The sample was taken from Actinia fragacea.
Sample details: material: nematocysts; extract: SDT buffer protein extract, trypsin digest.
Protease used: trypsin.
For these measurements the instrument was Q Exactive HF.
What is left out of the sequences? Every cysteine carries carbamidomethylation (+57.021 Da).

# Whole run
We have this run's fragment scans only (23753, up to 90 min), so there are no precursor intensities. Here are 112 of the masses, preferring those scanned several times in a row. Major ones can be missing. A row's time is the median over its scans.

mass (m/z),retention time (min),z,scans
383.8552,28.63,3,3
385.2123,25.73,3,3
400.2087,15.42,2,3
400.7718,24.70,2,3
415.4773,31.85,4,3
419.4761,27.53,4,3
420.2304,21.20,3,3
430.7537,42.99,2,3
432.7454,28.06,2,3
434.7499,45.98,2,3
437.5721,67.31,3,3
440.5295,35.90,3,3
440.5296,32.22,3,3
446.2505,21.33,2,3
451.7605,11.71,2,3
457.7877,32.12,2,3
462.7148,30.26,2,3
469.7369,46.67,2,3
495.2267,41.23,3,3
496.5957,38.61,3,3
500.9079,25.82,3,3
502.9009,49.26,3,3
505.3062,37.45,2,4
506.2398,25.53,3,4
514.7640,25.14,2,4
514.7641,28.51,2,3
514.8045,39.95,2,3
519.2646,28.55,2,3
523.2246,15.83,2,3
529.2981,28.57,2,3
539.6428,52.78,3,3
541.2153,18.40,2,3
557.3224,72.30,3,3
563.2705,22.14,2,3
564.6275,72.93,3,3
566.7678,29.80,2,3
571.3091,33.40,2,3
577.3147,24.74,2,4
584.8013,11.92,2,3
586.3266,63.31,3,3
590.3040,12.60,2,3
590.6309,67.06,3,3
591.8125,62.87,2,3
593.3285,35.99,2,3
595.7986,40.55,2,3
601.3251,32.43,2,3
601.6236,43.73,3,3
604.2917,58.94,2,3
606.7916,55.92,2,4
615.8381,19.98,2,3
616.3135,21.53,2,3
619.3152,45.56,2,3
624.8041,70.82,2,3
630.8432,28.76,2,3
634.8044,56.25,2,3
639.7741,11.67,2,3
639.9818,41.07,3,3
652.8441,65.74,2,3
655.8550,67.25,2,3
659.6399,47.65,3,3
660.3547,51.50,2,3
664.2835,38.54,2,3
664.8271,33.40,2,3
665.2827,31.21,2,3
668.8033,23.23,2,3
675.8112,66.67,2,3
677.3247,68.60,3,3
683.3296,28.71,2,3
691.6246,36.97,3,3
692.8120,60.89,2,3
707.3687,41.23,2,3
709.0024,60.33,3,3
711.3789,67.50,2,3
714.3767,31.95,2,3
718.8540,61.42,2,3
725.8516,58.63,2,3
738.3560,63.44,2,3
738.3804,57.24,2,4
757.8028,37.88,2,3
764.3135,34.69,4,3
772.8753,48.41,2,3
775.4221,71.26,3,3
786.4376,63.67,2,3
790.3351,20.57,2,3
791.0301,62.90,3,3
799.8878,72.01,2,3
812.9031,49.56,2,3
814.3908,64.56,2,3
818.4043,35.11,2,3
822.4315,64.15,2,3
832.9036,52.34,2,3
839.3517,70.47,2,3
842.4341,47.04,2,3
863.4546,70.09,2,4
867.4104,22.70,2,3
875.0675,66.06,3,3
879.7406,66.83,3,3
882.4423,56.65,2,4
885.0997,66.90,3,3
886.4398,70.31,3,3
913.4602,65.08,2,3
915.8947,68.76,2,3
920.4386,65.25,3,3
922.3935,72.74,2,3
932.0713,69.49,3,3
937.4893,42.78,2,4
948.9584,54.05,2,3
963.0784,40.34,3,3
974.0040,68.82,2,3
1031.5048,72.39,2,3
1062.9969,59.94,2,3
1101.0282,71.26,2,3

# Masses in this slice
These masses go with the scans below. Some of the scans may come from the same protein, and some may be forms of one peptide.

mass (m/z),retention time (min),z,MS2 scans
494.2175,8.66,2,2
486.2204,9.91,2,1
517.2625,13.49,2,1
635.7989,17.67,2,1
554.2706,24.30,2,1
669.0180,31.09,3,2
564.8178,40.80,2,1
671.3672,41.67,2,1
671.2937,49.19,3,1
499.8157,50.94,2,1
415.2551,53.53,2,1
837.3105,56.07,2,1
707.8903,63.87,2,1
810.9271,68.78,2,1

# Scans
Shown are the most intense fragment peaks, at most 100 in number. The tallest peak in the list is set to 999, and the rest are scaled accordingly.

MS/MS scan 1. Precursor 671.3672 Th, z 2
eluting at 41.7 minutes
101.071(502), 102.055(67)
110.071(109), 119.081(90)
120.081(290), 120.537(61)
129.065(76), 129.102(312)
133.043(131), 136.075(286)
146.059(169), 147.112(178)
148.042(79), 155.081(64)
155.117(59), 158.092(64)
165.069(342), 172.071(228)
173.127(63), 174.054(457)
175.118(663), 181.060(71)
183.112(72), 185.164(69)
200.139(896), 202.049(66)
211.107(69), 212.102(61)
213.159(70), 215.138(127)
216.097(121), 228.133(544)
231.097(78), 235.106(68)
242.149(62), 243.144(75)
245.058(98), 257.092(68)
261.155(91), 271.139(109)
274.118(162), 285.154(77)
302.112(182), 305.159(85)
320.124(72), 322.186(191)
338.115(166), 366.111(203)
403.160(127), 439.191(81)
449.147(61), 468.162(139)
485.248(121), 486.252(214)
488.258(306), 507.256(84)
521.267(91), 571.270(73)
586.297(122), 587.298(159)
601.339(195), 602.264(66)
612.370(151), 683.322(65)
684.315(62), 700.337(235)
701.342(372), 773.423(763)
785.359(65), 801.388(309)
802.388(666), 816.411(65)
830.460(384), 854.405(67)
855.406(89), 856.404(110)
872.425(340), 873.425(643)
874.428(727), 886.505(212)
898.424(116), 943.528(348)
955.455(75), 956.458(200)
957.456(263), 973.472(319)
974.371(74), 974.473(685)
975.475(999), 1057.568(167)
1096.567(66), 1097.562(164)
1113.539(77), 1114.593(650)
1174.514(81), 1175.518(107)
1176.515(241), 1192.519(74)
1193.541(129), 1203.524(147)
Assignments: 175.118 = y(1) +R; 488.258 = y(4) +GQQ; 601.339 = y(5) +L; 773.423 = y(7) +TA; 886.505 = y(8) +L; 943.528 = y(9) +G; 1057.568 = y(10) +N; 1114.593 = y(11) +G; 228.133 = b(2) +NL; 285.154 = b(3) +G; 158.092 = y(1)-17; 1097.562 = y(11)-17; 211.107 = b(2)-17; 439.191 = b(5)-17; 200.139 = a(2); 242.149 = internal-ALG; 101.071 = immonium Q
Rank 1: NLGNGLTALGQQR [99%]
Protein: long-chain-fatty-acid--CoA ligase (LOC116300300, A0A6P8IC32, Actinia tenebrosa)

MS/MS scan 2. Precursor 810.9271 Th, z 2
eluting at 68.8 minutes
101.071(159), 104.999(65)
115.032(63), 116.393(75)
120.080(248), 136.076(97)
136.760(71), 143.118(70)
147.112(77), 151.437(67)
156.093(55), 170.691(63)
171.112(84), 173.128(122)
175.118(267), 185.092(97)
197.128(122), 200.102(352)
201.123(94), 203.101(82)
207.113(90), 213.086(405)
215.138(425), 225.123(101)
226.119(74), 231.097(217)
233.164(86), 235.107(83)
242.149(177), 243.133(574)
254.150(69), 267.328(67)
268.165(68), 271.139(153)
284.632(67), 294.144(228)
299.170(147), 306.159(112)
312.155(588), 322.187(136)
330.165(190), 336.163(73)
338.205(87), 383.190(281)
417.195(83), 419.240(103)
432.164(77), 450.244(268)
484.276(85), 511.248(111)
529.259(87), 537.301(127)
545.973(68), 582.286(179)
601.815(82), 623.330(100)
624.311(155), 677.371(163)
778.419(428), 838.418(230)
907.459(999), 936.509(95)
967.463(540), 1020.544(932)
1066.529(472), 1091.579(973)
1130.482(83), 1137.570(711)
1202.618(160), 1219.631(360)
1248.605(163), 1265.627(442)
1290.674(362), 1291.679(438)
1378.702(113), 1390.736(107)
Assignments: 175.118 = y(1) +R; 306.159 = y(2) +M; 419.240 = y(3) +I; 623.330 = y(5) +GF; 838.418 = y(7) +NT; 967.463 = y(8) +E; 1066.529 = y(9) +V; 1137.570 = y(10) +A; 1265.627 = y(11) +Q; 1378.702 = y(12) +I; 243.133 = b(2) +EL; 484.276 = b(4) +IQ; 1248.605 = y(11)-17; 624.311 = y(11)-18^2; 225.123 = b(2)-18; 338.205 = b(3)-18; 537.301 = b(5)-18; 215.138 = a(2); 299.170 = internal-QAV; 101.071 = immonium Q; 120.080 = immonium F
Rank 1: ELIQAVENTGFIMR [99%]
Protein: Coiled-coil domain-containing protein 22 homolog (LOC116292606, A0A6P8HHD1, Actinia tenebrosa)

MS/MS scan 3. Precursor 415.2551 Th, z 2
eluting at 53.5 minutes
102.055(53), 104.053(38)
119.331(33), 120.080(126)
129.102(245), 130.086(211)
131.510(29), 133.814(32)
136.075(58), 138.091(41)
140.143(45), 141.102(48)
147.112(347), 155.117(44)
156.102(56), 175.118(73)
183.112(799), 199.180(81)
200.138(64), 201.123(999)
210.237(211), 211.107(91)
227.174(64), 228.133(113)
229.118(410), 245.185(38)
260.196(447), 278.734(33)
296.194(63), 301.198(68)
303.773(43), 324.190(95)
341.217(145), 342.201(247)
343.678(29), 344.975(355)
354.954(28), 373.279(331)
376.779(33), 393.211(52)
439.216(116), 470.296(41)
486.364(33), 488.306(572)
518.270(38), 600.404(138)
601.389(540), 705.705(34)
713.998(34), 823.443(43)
Assignments: 147.112 = y(1) +K; 260.196 = y(2) +L; 373.279 = y(3) +L; 488.306 = y(4) +D; 601.389 = y(5) +L; 301.198 = y(5)^2; 229.118 = b(2) +EV; 342.201 = b(3) +L; 129.102 = y(1)-18; 130.086 = y(1)-17; 470.296 = y(4)-18; 211.107 = b(2)-18; 324.190 = b(3)-18; 439.216 = b(4)-18; 102.055 = a(1); 201.123 = a(2); 199.180 = internal-LL-28; 227.174 = internal-LL
Rank 1: EVLDLLK [95%]
Protein: E3 ubiquitin-protein ligase (LOC116300628, A0A6P8IF89, Actinia tenebrosa)

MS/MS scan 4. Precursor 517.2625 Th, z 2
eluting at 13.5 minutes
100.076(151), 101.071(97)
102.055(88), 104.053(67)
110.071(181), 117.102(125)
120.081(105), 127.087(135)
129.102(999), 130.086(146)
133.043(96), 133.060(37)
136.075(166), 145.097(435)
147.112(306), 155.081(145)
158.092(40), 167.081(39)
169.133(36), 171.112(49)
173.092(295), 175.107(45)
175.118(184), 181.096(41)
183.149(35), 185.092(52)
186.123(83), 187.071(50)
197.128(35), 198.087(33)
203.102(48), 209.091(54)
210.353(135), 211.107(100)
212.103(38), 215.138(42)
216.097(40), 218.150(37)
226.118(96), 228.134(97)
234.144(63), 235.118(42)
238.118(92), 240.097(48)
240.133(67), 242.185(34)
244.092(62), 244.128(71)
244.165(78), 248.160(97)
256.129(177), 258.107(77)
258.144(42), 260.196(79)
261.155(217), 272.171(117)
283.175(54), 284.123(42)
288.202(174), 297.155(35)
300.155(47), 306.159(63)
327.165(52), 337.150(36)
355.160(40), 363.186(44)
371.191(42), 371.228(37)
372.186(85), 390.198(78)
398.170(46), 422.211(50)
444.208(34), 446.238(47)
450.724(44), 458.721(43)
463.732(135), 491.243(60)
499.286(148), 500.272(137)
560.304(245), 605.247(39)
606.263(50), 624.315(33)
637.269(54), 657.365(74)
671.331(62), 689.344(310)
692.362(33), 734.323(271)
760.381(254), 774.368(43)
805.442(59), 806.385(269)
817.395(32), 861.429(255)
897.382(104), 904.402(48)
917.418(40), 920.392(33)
Assignments: 147.112 = y(1) +K; 248.160 = y(2) +T; 363.186 = y(3) +D; 491.243 = y(4) +Q; 606.263 = y(5) +D; 806.385 = y(7) +SL; 228.134 = b(2) +VQ; 671.331 = b(6); 129.102 = y(1)-18; 130.086 = y(1)-17; 917.418 = y(8)-17; 458.721 = y(8)-18^2; 211.107 = b(2)-17; 297.155 = b(3)-18; 101.071 = immonium Q
Rank 1: VQSLDQDTK [90%]
Protein: SUMO-activating enzyme subunit 1 (LOC116295786, A0A6P8HW23, Actinia tenebrosa)
Looks chimeric with: ATTAEGLENK (2+, m/z 517.26): 173.092 = b(2); 261.155 = y(2); 390.198 = y(3); 560.304 = y(5); 689.344 = y(6); 760.381 = y(7); 861.429 = y(8)

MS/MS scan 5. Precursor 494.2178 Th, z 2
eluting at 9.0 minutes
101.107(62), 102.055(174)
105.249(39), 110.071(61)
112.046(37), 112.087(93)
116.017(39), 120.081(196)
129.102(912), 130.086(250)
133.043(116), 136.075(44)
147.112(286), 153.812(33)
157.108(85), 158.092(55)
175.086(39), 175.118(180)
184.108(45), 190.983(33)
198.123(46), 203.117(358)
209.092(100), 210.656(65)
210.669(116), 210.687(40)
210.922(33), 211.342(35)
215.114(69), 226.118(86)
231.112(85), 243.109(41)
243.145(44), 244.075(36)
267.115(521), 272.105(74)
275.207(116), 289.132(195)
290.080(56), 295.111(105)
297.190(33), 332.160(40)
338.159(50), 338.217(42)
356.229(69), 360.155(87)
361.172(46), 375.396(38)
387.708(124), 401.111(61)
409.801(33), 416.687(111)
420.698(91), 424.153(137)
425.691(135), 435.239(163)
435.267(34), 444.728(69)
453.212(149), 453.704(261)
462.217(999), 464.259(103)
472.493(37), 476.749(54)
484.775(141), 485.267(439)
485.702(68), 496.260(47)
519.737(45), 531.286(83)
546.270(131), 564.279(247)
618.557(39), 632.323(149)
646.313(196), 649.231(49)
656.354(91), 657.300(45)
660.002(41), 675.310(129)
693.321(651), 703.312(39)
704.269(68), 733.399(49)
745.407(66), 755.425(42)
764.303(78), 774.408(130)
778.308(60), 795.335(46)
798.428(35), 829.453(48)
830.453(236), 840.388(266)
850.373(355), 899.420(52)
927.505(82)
Assignments: 147.112 = y(1) +K; 275.207 = y(2) +K; 435.239 = y(3) +C; 564.279 = y(4) +E; 693.321 = y(5) +E; 840.388 = y(6) +F; 420.698 = y(6)^2; 295.111 = b(2) +M(+15.99)F; 424.153 = b(3) +E; 129.102 = y(1)-18; 130.086 = y(1)-17; 546.270 = y(4)-18; 675.310 = y(5)-18; 338.159 = y(5)-18^2; 231.112 = b(2)-64; 360.155 = b(3)-64; 649.231 = b(5)-64; 267.115 = a(2); 462.217 = prec-64^2; 485.702 = prec-17^2; 101.107 = immonium K; 102.055 = immonium E; 120.081 = immonium F; 133.043 = immonium C(cam)
Rank 1: M(+15.99)FEECKK [99%]
Protein: Uncharacterized protein LOC116305510 (LOC116305510, A0A6P8IZY8, Actinia tenebrosa)

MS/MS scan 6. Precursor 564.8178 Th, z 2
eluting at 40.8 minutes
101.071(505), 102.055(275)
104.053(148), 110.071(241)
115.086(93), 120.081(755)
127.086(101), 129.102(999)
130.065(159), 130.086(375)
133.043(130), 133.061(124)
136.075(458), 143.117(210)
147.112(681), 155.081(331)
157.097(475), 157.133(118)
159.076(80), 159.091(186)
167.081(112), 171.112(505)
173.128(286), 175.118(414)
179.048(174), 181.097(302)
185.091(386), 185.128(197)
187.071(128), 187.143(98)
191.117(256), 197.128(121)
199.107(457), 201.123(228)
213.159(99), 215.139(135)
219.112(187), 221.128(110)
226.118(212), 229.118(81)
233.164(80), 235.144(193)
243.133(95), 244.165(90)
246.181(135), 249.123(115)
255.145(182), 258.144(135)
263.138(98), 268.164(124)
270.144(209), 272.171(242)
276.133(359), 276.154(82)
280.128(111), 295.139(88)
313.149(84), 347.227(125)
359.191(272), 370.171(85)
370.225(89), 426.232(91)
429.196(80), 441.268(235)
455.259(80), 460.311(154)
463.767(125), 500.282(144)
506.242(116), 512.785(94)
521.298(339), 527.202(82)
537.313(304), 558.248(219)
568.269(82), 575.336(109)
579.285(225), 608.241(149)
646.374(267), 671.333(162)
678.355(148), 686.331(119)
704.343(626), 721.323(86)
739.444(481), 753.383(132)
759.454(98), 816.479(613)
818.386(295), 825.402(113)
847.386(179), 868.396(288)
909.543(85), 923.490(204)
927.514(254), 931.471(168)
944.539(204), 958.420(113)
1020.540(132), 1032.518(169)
Assignments: 147.112 = y(1) +K; 246.181 = y(2) +V; 347.227 = y(3) +T; 460.311 = y(4) +L; 575.336 = y(5) +D; 646.374 = y(6) +A; 759.454 = y(7) +L; 816.479 = y(8) +G; 944.539 = y(9) +Q; 521.298 = y(10)^2 +P; 185.091 = b(2) +SP; 313.149 = b(3) +Q; 370.171 = b(4) +G; 129.102 = y(1)-18; 130.086 = y(1)-17; 927.514 = y(9)-17; 463.767 = y(9)-18^2; 512.785 = y(10)-17^2; 167.081 = b(2)-18; 295.139 = b(3)-18; 157.097 = a(2); 101.071 = immonium Q
Rank 1: SPQGLADLTVK [99%]
Protein: Coiled-coil domain-containing protein 22 homolog (LOC116292606, A0A6P8HHD1, Actinia tenebrosa)

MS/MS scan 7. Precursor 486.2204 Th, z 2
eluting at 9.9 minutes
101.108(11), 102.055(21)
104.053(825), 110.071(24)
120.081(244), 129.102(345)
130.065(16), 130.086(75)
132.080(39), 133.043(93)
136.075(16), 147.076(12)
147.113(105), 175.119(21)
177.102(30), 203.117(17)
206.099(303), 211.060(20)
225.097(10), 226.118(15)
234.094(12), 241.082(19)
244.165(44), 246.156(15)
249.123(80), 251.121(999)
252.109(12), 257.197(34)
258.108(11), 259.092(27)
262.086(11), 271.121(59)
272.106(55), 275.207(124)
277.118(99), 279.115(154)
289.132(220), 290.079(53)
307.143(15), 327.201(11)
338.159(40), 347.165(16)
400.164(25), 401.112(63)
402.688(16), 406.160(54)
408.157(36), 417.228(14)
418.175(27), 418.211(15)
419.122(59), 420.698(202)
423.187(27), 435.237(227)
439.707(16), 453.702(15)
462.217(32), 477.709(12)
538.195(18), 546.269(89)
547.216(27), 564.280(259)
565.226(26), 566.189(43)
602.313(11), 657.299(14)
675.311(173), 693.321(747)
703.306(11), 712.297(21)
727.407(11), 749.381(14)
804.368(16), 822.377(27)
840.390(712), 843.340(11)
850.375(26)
Compared with scan 5, this peptide measures about 15.99 Da lighter. Recurring here: that scan's y(1), y(2), y(3), y(4), y(5), y(6) and y(6)^2. Shifted by that mass: that scan's b(2) to 279.115, b(3) to 408.157.
Assignments: 147.113 = y(1) +K; 275.207 = y(2) +K; 435.237 = y(3) +C; 564.280 = y(4) +E; 693.321 = y(5) +E; 347.165 = y(5)^2; 840.390 = y(6) +F; 420.698 = y(6)^2; 279.115 = b(2) +MF; 408.157 = b(3) +E; 129.102 = y(1)-18; 130.086 = y(1)-17; 257.197 = y(2)-18; 417.228 = y(3)-18; 418.211 = y(3)-17; 546.269 = y(4)-18; 675.311 = y(5)-18; 338.159 = y(5)-18^2; 822.377 = y(6)-18; 251.121 = a(2); 477.709 = prec-17^2; 241.082 = internal-EE-18; 249.123 = internal-FE-28; 259.092 = internal-EE; 262.086 = internal-EC-28; 277.118 = internal-FE; 289.132 = internal-CK; 290.079 = internal-EC; 400.164 = internal-ECK-18; 401.112 = internal-EEC-18; 406.160 = internal-FEE; 418.175 = internal-ECK; 419.122 = internal-EEC; 547.216 = internal-EECK; 566.189 = internal-FEEC; 101.108 = immonium K; 102.055 = immonium E; 104.053 = immonium M; 120.081 = immonium F; 133.043 = immonium C(cam)
Rank 1: MFEECKK [99%]
Protein: Uncharacterized protein LOC116305510 (LOC116305510, A0A6P8IZY8, Actinia tenebrosa)

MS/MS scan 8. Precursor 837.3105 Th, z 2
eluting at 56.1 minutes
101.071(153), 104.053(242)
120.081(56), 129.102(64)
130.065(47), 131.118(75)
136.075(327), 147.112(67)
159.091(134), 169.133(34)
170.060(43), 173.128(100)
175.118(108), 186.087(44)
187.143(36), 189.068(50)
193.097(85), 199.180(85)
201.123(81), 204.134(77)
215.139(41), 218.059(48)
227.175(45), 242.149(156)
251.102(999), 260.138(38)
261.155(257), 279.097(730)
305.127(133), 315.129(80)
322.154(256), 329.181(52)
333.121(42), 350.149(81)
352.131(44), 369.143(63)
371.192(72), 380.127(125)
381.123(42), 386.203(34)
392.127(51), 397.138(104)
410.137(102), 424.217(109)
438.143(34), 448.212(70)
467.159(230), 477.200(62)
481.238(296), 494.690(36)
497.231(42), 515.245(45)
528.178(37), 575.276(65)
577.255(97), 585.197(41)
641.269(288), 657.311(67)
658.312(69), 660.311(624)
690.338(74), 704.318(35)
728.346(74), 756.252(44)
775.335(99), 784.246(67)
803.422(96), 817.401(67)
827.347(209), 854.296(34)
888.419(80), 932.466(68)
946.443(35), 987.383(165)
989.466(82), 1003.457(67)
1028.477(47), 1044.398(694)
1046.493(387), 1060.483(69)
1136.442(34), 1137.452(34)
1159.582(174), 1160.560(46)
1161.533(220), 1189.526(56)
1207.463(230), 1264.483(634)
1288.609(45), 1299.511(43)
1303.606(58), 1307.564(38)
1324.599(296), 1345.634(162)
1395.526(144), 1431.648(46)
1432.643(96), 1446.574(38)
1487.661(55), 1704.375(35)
Assignments: 147.112 = y(1) +K; 204.134 = y(2) +G; 261.155 = y(3) +G; 424.217 = y(4) +Y; 481.238 = y(5) +G; 641.269 = y(6) +C; 827.347 = y(7) +W; 987.383 = y(8) +C; 1044.398 = y(9) +G; 1207.463 = y(10) +Y; 1264.483 = y(11) +G; 1395.526 = y(12) +M; 279.097 = b(2) +DY; 410.137 = b(3) +M; 467.159 = b(4) +G; 129.102 = y(1)-18; 392.127 = b(3)-18; 251.102 = a(2); 189.068 = internal-MG; 218.059 = internal-GC; 352.131 = internal-YMG; 381.123 = internal-YGC; 438.143 = internal-GYGC; 104.053 = immonium M; 136.075 = immonium Y; 159.091 = immonium W
Rank 1: DYMGYGCWCGYGGK [99%]
Protein: Phospholipase A2 (LOC116290884, A0A6P8HFV9, Actinia tenebrosa)

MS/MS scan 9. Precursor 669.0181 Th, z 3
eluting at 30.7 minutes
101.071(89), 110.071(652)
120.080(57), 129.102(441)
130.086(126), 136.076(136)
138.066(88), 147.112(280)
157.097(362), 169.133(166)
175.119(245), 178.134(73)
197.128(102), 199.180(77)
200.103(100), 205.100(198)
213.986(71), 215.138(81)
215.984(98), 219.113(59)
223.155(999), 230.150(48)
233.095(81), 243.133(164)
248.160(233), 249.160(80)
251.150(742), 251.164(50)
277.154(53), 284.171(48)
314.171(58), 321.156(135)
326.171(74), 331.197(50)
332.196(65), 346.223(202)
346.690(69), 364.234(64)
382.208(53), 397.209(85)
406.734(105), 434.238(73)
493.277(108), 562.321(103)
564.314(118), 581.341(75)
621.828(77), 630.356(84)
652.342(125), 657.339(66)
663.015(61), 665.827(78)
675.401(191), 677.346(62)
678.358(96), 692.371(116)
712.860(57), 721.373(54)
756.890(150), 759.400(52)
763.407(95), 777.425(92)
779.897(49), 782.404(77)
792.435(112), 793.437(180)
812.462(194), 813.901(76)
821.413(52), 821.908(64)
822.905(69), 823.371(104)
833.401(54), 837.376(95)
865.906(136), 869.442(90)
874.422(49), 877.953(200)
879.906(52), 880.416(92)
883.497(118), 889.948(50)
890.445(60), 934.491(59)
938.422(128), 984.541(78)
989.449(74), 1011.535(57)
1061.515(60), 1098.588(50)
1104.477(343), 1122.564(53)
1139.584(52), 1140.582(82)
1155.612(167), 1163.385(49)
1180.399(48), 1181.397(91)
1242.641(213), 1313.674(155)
Assignments: no ion series assigned
Rank 1: no peptide assigned

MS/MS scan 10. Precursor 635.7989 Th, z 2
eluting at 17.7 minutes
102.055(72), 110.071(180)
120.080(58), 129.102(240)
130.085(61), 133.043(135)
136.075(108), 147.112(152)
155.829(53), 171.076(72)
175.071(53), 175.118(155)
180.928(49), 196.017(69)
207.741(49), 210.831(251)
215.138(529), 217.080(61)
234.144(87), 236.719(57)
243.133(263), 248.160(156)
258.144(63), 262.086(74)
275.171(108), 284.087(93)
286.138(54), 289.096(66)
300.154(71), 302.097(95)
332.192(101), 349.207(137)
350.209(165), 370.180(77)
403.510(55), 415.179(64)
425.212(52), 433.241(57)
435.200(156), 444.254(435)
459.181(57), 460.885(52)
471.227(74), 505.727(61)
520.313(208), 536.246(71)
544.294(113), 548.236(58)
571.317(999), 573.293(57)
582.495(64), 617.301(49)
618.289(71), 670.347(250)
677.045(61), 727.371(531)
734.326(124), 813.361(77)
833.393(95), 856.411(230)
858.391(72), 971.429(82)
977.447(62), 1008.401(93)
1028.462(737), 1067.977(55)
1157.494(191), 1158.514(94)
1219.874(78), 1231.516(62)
Assignments: 175.118 = y(1) +R; 444.254 = y(4) +PAT; 573.293 = y(5) +E; 670.347 = y(6) +P; 727.371 = y(7) +G; 856.411 = y(8) +E; 971.429 = y(9) +D; 1028.462 = y(10) +G; 1157.494 = y(11) +E; 243.133 = b(2) +IE; 300.154 = b(3) +G; 415.179 = b(4) +D; 505.727 = y(10)-18^2; 215.138 = a(2); 284.087 = internal-EGD-18; 302.097 = internal-EGD; 102.055 = immonium E
Rank 1: IEGDEGPEPATR [99%]
Protein: DNA-directed RNA polymerases I, II, and III subunit RPABC3 (LOC116293938, A0A6P8HQC0, Actinia tenebrosa)

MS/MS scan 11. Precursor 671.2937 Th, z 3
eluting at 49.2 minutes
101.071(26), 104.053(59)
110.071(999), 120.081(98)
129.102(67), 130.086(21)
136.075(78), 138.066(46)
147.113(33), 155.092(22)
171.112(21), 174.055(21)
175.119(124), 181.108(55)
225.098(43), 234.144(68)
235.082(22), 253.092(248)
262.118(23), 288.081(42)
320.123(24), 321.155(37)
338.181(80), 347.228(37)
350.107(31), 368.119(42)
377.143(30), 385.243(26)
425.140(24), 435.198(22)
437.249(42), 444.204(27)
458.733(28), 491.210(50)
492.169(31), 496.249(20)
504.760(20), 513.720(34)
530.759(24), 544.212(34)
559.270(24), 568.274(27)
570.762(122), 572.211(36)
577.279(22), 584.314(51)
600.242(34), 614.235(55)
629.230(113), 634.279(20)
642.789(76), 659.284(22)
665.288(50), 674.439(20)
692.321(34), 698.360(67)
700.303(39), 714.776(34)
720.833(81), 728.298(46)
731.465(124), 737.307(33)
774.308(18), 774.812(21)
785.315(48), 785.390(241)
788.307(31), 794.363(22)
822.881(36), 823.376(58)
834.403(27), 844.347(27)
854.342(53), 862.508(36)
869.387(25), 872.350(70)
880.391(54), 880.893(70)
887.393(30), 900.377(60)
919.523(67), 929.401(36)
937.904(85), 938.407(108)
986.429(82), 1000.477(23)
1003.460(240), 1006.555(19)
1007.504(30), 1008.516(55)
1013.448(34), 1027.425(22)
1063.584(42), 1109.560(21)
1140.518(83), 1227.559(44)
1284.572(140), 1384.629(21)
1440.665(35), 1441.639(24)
Assignments: 175.119 = y(1) +R; 338.181 = y(2) +Y; 437.249 = y(3) +V; 584.314 = y(4) +F; 698.360 = y(5) +N; 785.390 = y(6) +S; 1003.460 = y(7) +W(+31.99); 1140.518 = y(8) +H; 570.762 = y(8)^2; 1227.559 = y(9) +S; 1284.572 = y(10) +G; 642.789 = y(10)^2; 692.321 = y(11)^2 +V; 1440.665 = y(12) +G; 720.833 = y(12)^2; 794.363 = y(13)^2 +F; 822.881 = y(14)^2 +G; 880.391 = y(15)^2 +D; 937.904 = y(16)^2 +D; 253.092 = b(2) +HD; 368.119 = b(3) +D; 425.140 = b(4) +G; 572.211 = b(5) +F; 629.230 = b(6) +G; 728.298 = b(7) +V; 785.315 = b(8) +G; 872.350 = b(9) +S; 714.776 = b(13)^2; 788.307 = b(14)^2 +F; 321.155 = y(2)-17; 986.429 = y(7)-17; 634.279 = y(10)-17^2; 235.082 = b(2)-18; 350.107 = b(3)-18; 854.342 = b(9)-18; 225.098 = a(2); 544.212 = a(5); 700.303 = a(7); 665.288 = prec-18^3; 262.118 = internal-NF; 288.081 = internal-DDG; 320.123 = internal-DGF; 377.143 = internal-DGFG; 110.071 = immonium H; 120.081 = immonium F; 136.075 = immonium Y; 823.376 = y(14)^2 iso1; 880.893 = y(15)^2 iso1; 938.407 = y(16)^2 iso1
Rank 1: HDDGFGVGSHW(+31.99)SNFVYR [90%]
Protein: a variant or close relative of Uncharacterized protein LOC116305510 (LOC116305510, A0A6P8IZY8, Actinia tenebrosa)

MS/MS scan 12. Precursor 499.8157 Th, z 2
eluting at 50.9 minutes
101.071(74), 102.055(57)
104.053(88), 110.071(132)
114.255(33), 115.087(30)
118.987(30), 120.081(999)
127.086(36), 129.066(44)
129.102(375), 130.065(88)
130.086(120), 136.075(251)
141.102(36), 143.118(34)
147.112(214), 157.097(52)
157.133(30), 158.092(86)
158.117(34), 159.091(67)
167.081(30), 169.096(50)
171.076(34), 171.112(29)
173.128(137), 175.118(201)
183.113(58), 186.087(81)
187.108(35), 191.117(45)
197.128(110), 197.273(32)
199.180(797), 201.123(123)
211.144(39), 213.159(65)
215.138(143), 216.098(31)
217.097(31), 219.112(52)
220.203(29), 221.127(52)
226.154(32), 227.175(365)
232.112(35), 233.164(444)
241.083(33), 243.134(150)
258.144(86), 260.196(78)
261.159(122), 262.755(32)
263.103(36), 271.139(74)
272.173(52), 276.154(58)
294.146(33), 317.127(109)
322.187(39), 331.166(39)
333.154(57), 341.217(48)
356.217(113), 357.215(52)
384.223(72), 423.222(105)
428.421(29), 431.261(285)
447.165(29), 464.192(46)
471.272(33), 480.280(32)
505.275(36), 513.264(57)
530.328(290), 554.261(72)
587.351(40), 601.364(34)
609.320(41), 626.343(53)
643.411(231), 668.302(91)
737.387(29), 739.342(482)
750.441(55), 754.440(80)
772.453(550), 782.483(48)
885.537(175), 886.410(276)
Assignments: 147.112 = y(1) +K; 260.196 = y(2) +I; 431.261 = y(4) +GN; 530.328 = y(5) +V; 643.411 = y(6) +I; 772.453 = y(7) +E; 885.537 = y(8) +L; 227.175 = b(2) +IL; 356.217 = b(3) +E; 129.102 = y(1)-18; 130.086 = y(1)-17; 357.215 = y(3)-17; 754.440 = y(7)-18; 199.180 = a(2); 271.139 = internal-VGN; 384.223 = internal-IVGN; 102.055 = immonium E
Rank 1: ILEIVGNIK [99%]
Protein: Coiled-coil domain-containing protein 22 homolog (LOC116292606, A0A6P8HHD1, Actinia tenebrosa)

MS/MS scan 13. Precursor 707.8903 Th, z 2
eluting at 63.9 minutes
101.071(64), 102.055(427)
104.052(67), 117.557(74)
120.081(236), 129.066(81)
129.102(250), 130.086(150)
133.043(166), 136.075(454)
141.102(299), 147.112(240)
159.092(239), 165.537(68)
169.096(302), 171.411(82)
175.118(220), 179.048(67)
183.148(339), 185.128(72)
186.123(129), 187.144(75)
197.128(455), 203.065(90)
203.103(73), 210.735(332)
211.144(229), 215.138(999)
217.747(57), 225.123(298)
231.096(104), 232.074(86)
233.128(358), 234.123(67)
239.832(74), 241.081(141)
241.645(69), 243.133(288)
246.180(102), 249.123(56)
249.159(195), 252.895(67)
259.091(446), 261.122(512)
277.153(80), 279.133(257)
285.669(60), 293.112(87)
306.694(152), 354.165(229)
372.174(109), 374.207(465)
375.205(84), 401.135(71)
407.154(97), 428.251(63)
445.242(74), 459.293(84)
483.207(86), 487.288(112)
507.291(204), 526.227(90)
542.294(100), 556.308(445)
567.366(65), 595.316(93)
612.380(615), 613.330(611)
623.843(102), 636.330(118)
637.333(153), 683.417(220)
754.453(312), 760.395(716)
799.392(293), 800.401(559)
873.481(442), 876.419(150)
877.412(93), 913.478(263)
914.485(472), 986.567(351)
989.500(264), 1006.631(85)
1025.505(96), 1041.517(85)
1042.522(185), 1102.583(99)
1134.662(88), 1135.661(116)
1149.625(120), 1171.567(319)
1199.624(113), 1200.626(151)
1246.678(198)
Assignments: 147.112 = y(1) +K; 556.308 = y(6); 613.330 = y(7) +G; 760.395 = y(8) +F; 873.481 = y(9) +I; 986.567 = y(10) +L; 1149.625 = y(11) +Y; 1246.678 = y(12) +P; 623.843 = y(12)^2; 169.096 = b(2) +PA; 542.294 = b(5) +PYL; 129.102 = y(1)-18; 130.086 = y(1)-17; 186.123 = y(2)-18; 595.316 = y(7)-18; 141.102 = a(2); 374.207 = internal-PYL; 445.242 = internal-APYL; 487.288 = internal-PYLI; 120.081 = immonium F; 136.075 = immonium Y
Rank 1: PAPYLIFGPPGTGK [99%]
Protein: RNA helicase (LOC116301428, A0A6P8II20, Actinia tenebrosa)

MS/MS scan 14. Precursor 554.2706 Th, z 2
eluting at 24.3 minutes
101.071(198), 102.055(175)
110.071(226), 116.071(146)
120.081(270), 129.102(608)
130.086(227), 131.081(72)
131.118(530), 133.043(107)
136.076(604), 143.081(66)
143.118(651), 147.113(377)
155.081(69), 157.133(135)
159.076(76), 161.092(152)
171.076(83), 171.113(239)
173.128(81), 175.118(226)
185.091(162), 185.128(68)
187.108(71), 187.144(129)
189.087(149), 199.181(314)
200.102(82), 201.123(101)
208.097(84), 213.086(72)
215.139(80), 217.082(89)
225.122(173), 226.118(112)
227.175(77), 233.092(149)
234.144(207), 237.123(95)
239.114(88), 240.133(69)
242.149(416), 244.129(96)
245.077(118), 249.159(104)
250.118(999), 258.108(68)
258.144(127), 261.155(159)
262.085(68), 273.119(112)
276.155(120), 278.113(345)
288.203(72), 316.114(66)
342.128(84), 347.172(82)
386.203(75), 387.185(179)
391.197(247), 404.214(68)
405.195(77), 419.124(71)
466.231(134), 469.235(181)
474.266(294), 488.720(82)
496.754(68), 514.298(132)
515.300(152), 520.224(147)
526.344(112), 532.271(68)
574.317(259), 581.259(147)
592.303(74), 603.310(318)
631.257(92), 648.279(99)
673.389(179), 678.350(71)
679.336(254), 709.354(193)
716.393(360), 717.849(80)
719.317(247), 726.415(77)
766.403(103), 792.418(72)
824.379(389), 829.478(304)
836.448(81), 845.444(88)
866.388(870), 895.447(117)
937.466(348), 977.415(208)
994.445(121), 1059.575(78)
Assignments: 147.113 = y(1) +K; 276.155 = y(2) +E; 405.195 = y(3) +E; 520.224 = y(4) +D; 648.279 = y(5) +Q; 719.317 = y(6) +A; 866.388 = y(7) +F; 994.445 = y(8) +Q; 242.149 = b(2) +LQ; 129.102 = y(1)-18; 130.086 = y(1)-17; 258.144 = y(2)-18; 387.185 = y(3)-18; 631.257 = y(5)-17; 977.415 = y(8)-17; 488.720 = y(8)-18^2; 225.122 = b(2)-17; 347.172 = internal-QFA; 101.071 = immonium Q; 102.055 = immonium E; 120.081 = immonium F
Rank 1: LQFAQDEEK [99%]
Protein: Coiled-coil domain-containing protein 22 homolog (LOC116292606, A0A6P8HHD1, Actinia tenebrosa)
Looks chimeric with: TGNYVALNEK (2+, m/z 554.79): 159.076 = b(2); 273.119 = b(3); 574.317 = y(5); 673.389 = y(6); 836.448 = y(7)

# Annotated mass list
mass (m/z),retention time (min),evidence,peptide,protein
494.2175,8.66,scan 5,M(+15.99)FEECKK,Uncharacterized protein LOC116305510 (A0A6P8IZY8)
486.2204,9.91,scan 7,MFEECKK,Uncharacterized protein LOC116305510 (A0A6P8IZY8)
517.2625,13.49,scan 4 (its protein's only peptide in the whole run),VQSLDQDTK,SUMO-activating enzyme subunit 1 (A0A6P8HW23) (rests on one peptide)
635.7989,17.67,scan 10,IEGDEGPEPATR,"DNA-directed RNA polymerases I, II, and III subunit RPABC3 (A0A6P8HQC0)"
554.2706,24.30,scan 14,LQFAQDEEK,Coiled-coil domain-containing protein 22 homolog (A0A6P8HHD1)
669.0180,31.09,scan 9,unlabelled,-
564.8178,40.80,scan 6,SPQGLADLTVK,Coiled-coil domain-containing protein 22 homolog (A0A6P8HHD1)
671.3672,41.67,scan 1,NLGNGLTALGQQR,long-chain-fatty-acid--CoA ligase (A0A6P8IC32)
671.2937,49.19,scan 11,HDDGFGVGSHW(+31.99)SNFVYR,a variant or close relative of Uncharacterized protein LOC116305510 (A0A6P8IZY8)
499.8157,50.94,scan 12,ILEIVGNIK,Coiled-coil domain-containing protein 22 homolog (A0A6P8HHD1)
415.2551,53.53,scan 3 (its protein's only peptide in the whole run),EVLDLLK,E3 ubiquitin-protein ligase (A0A6P8IF89) (rests on one peptide)
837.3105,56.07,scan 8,DYMGYGCWCGYGGK,Phospholipase A2 (A0A6P8HFV9)
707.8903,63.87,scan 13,PAPYLIFGPPGTGK,RNA helicase (A0A6P8II20)
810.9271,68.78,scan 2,ELIQAVENTGFIMR,Coiled-coil domain-containing protein 22 homolog (A0A6P8HHD1)

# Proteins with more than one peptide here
- Scans 2, 6, 12 and 14: 4 peptides of Coiled-coil domain-containing protein 22 homolog (LOC116292606, A0A6P8HHD1, Actinia tenebrosa). These scans cover residues 178-188, 309-317, 509-517 and 581-594 of its 641 residues.
- Scans 5, 7 and 11: 2 peptides of Uncharacterized protein LOC116305510 (LOC116305510, A0A6P8IZY8, Actinia tenebrosa) or of its close relatives.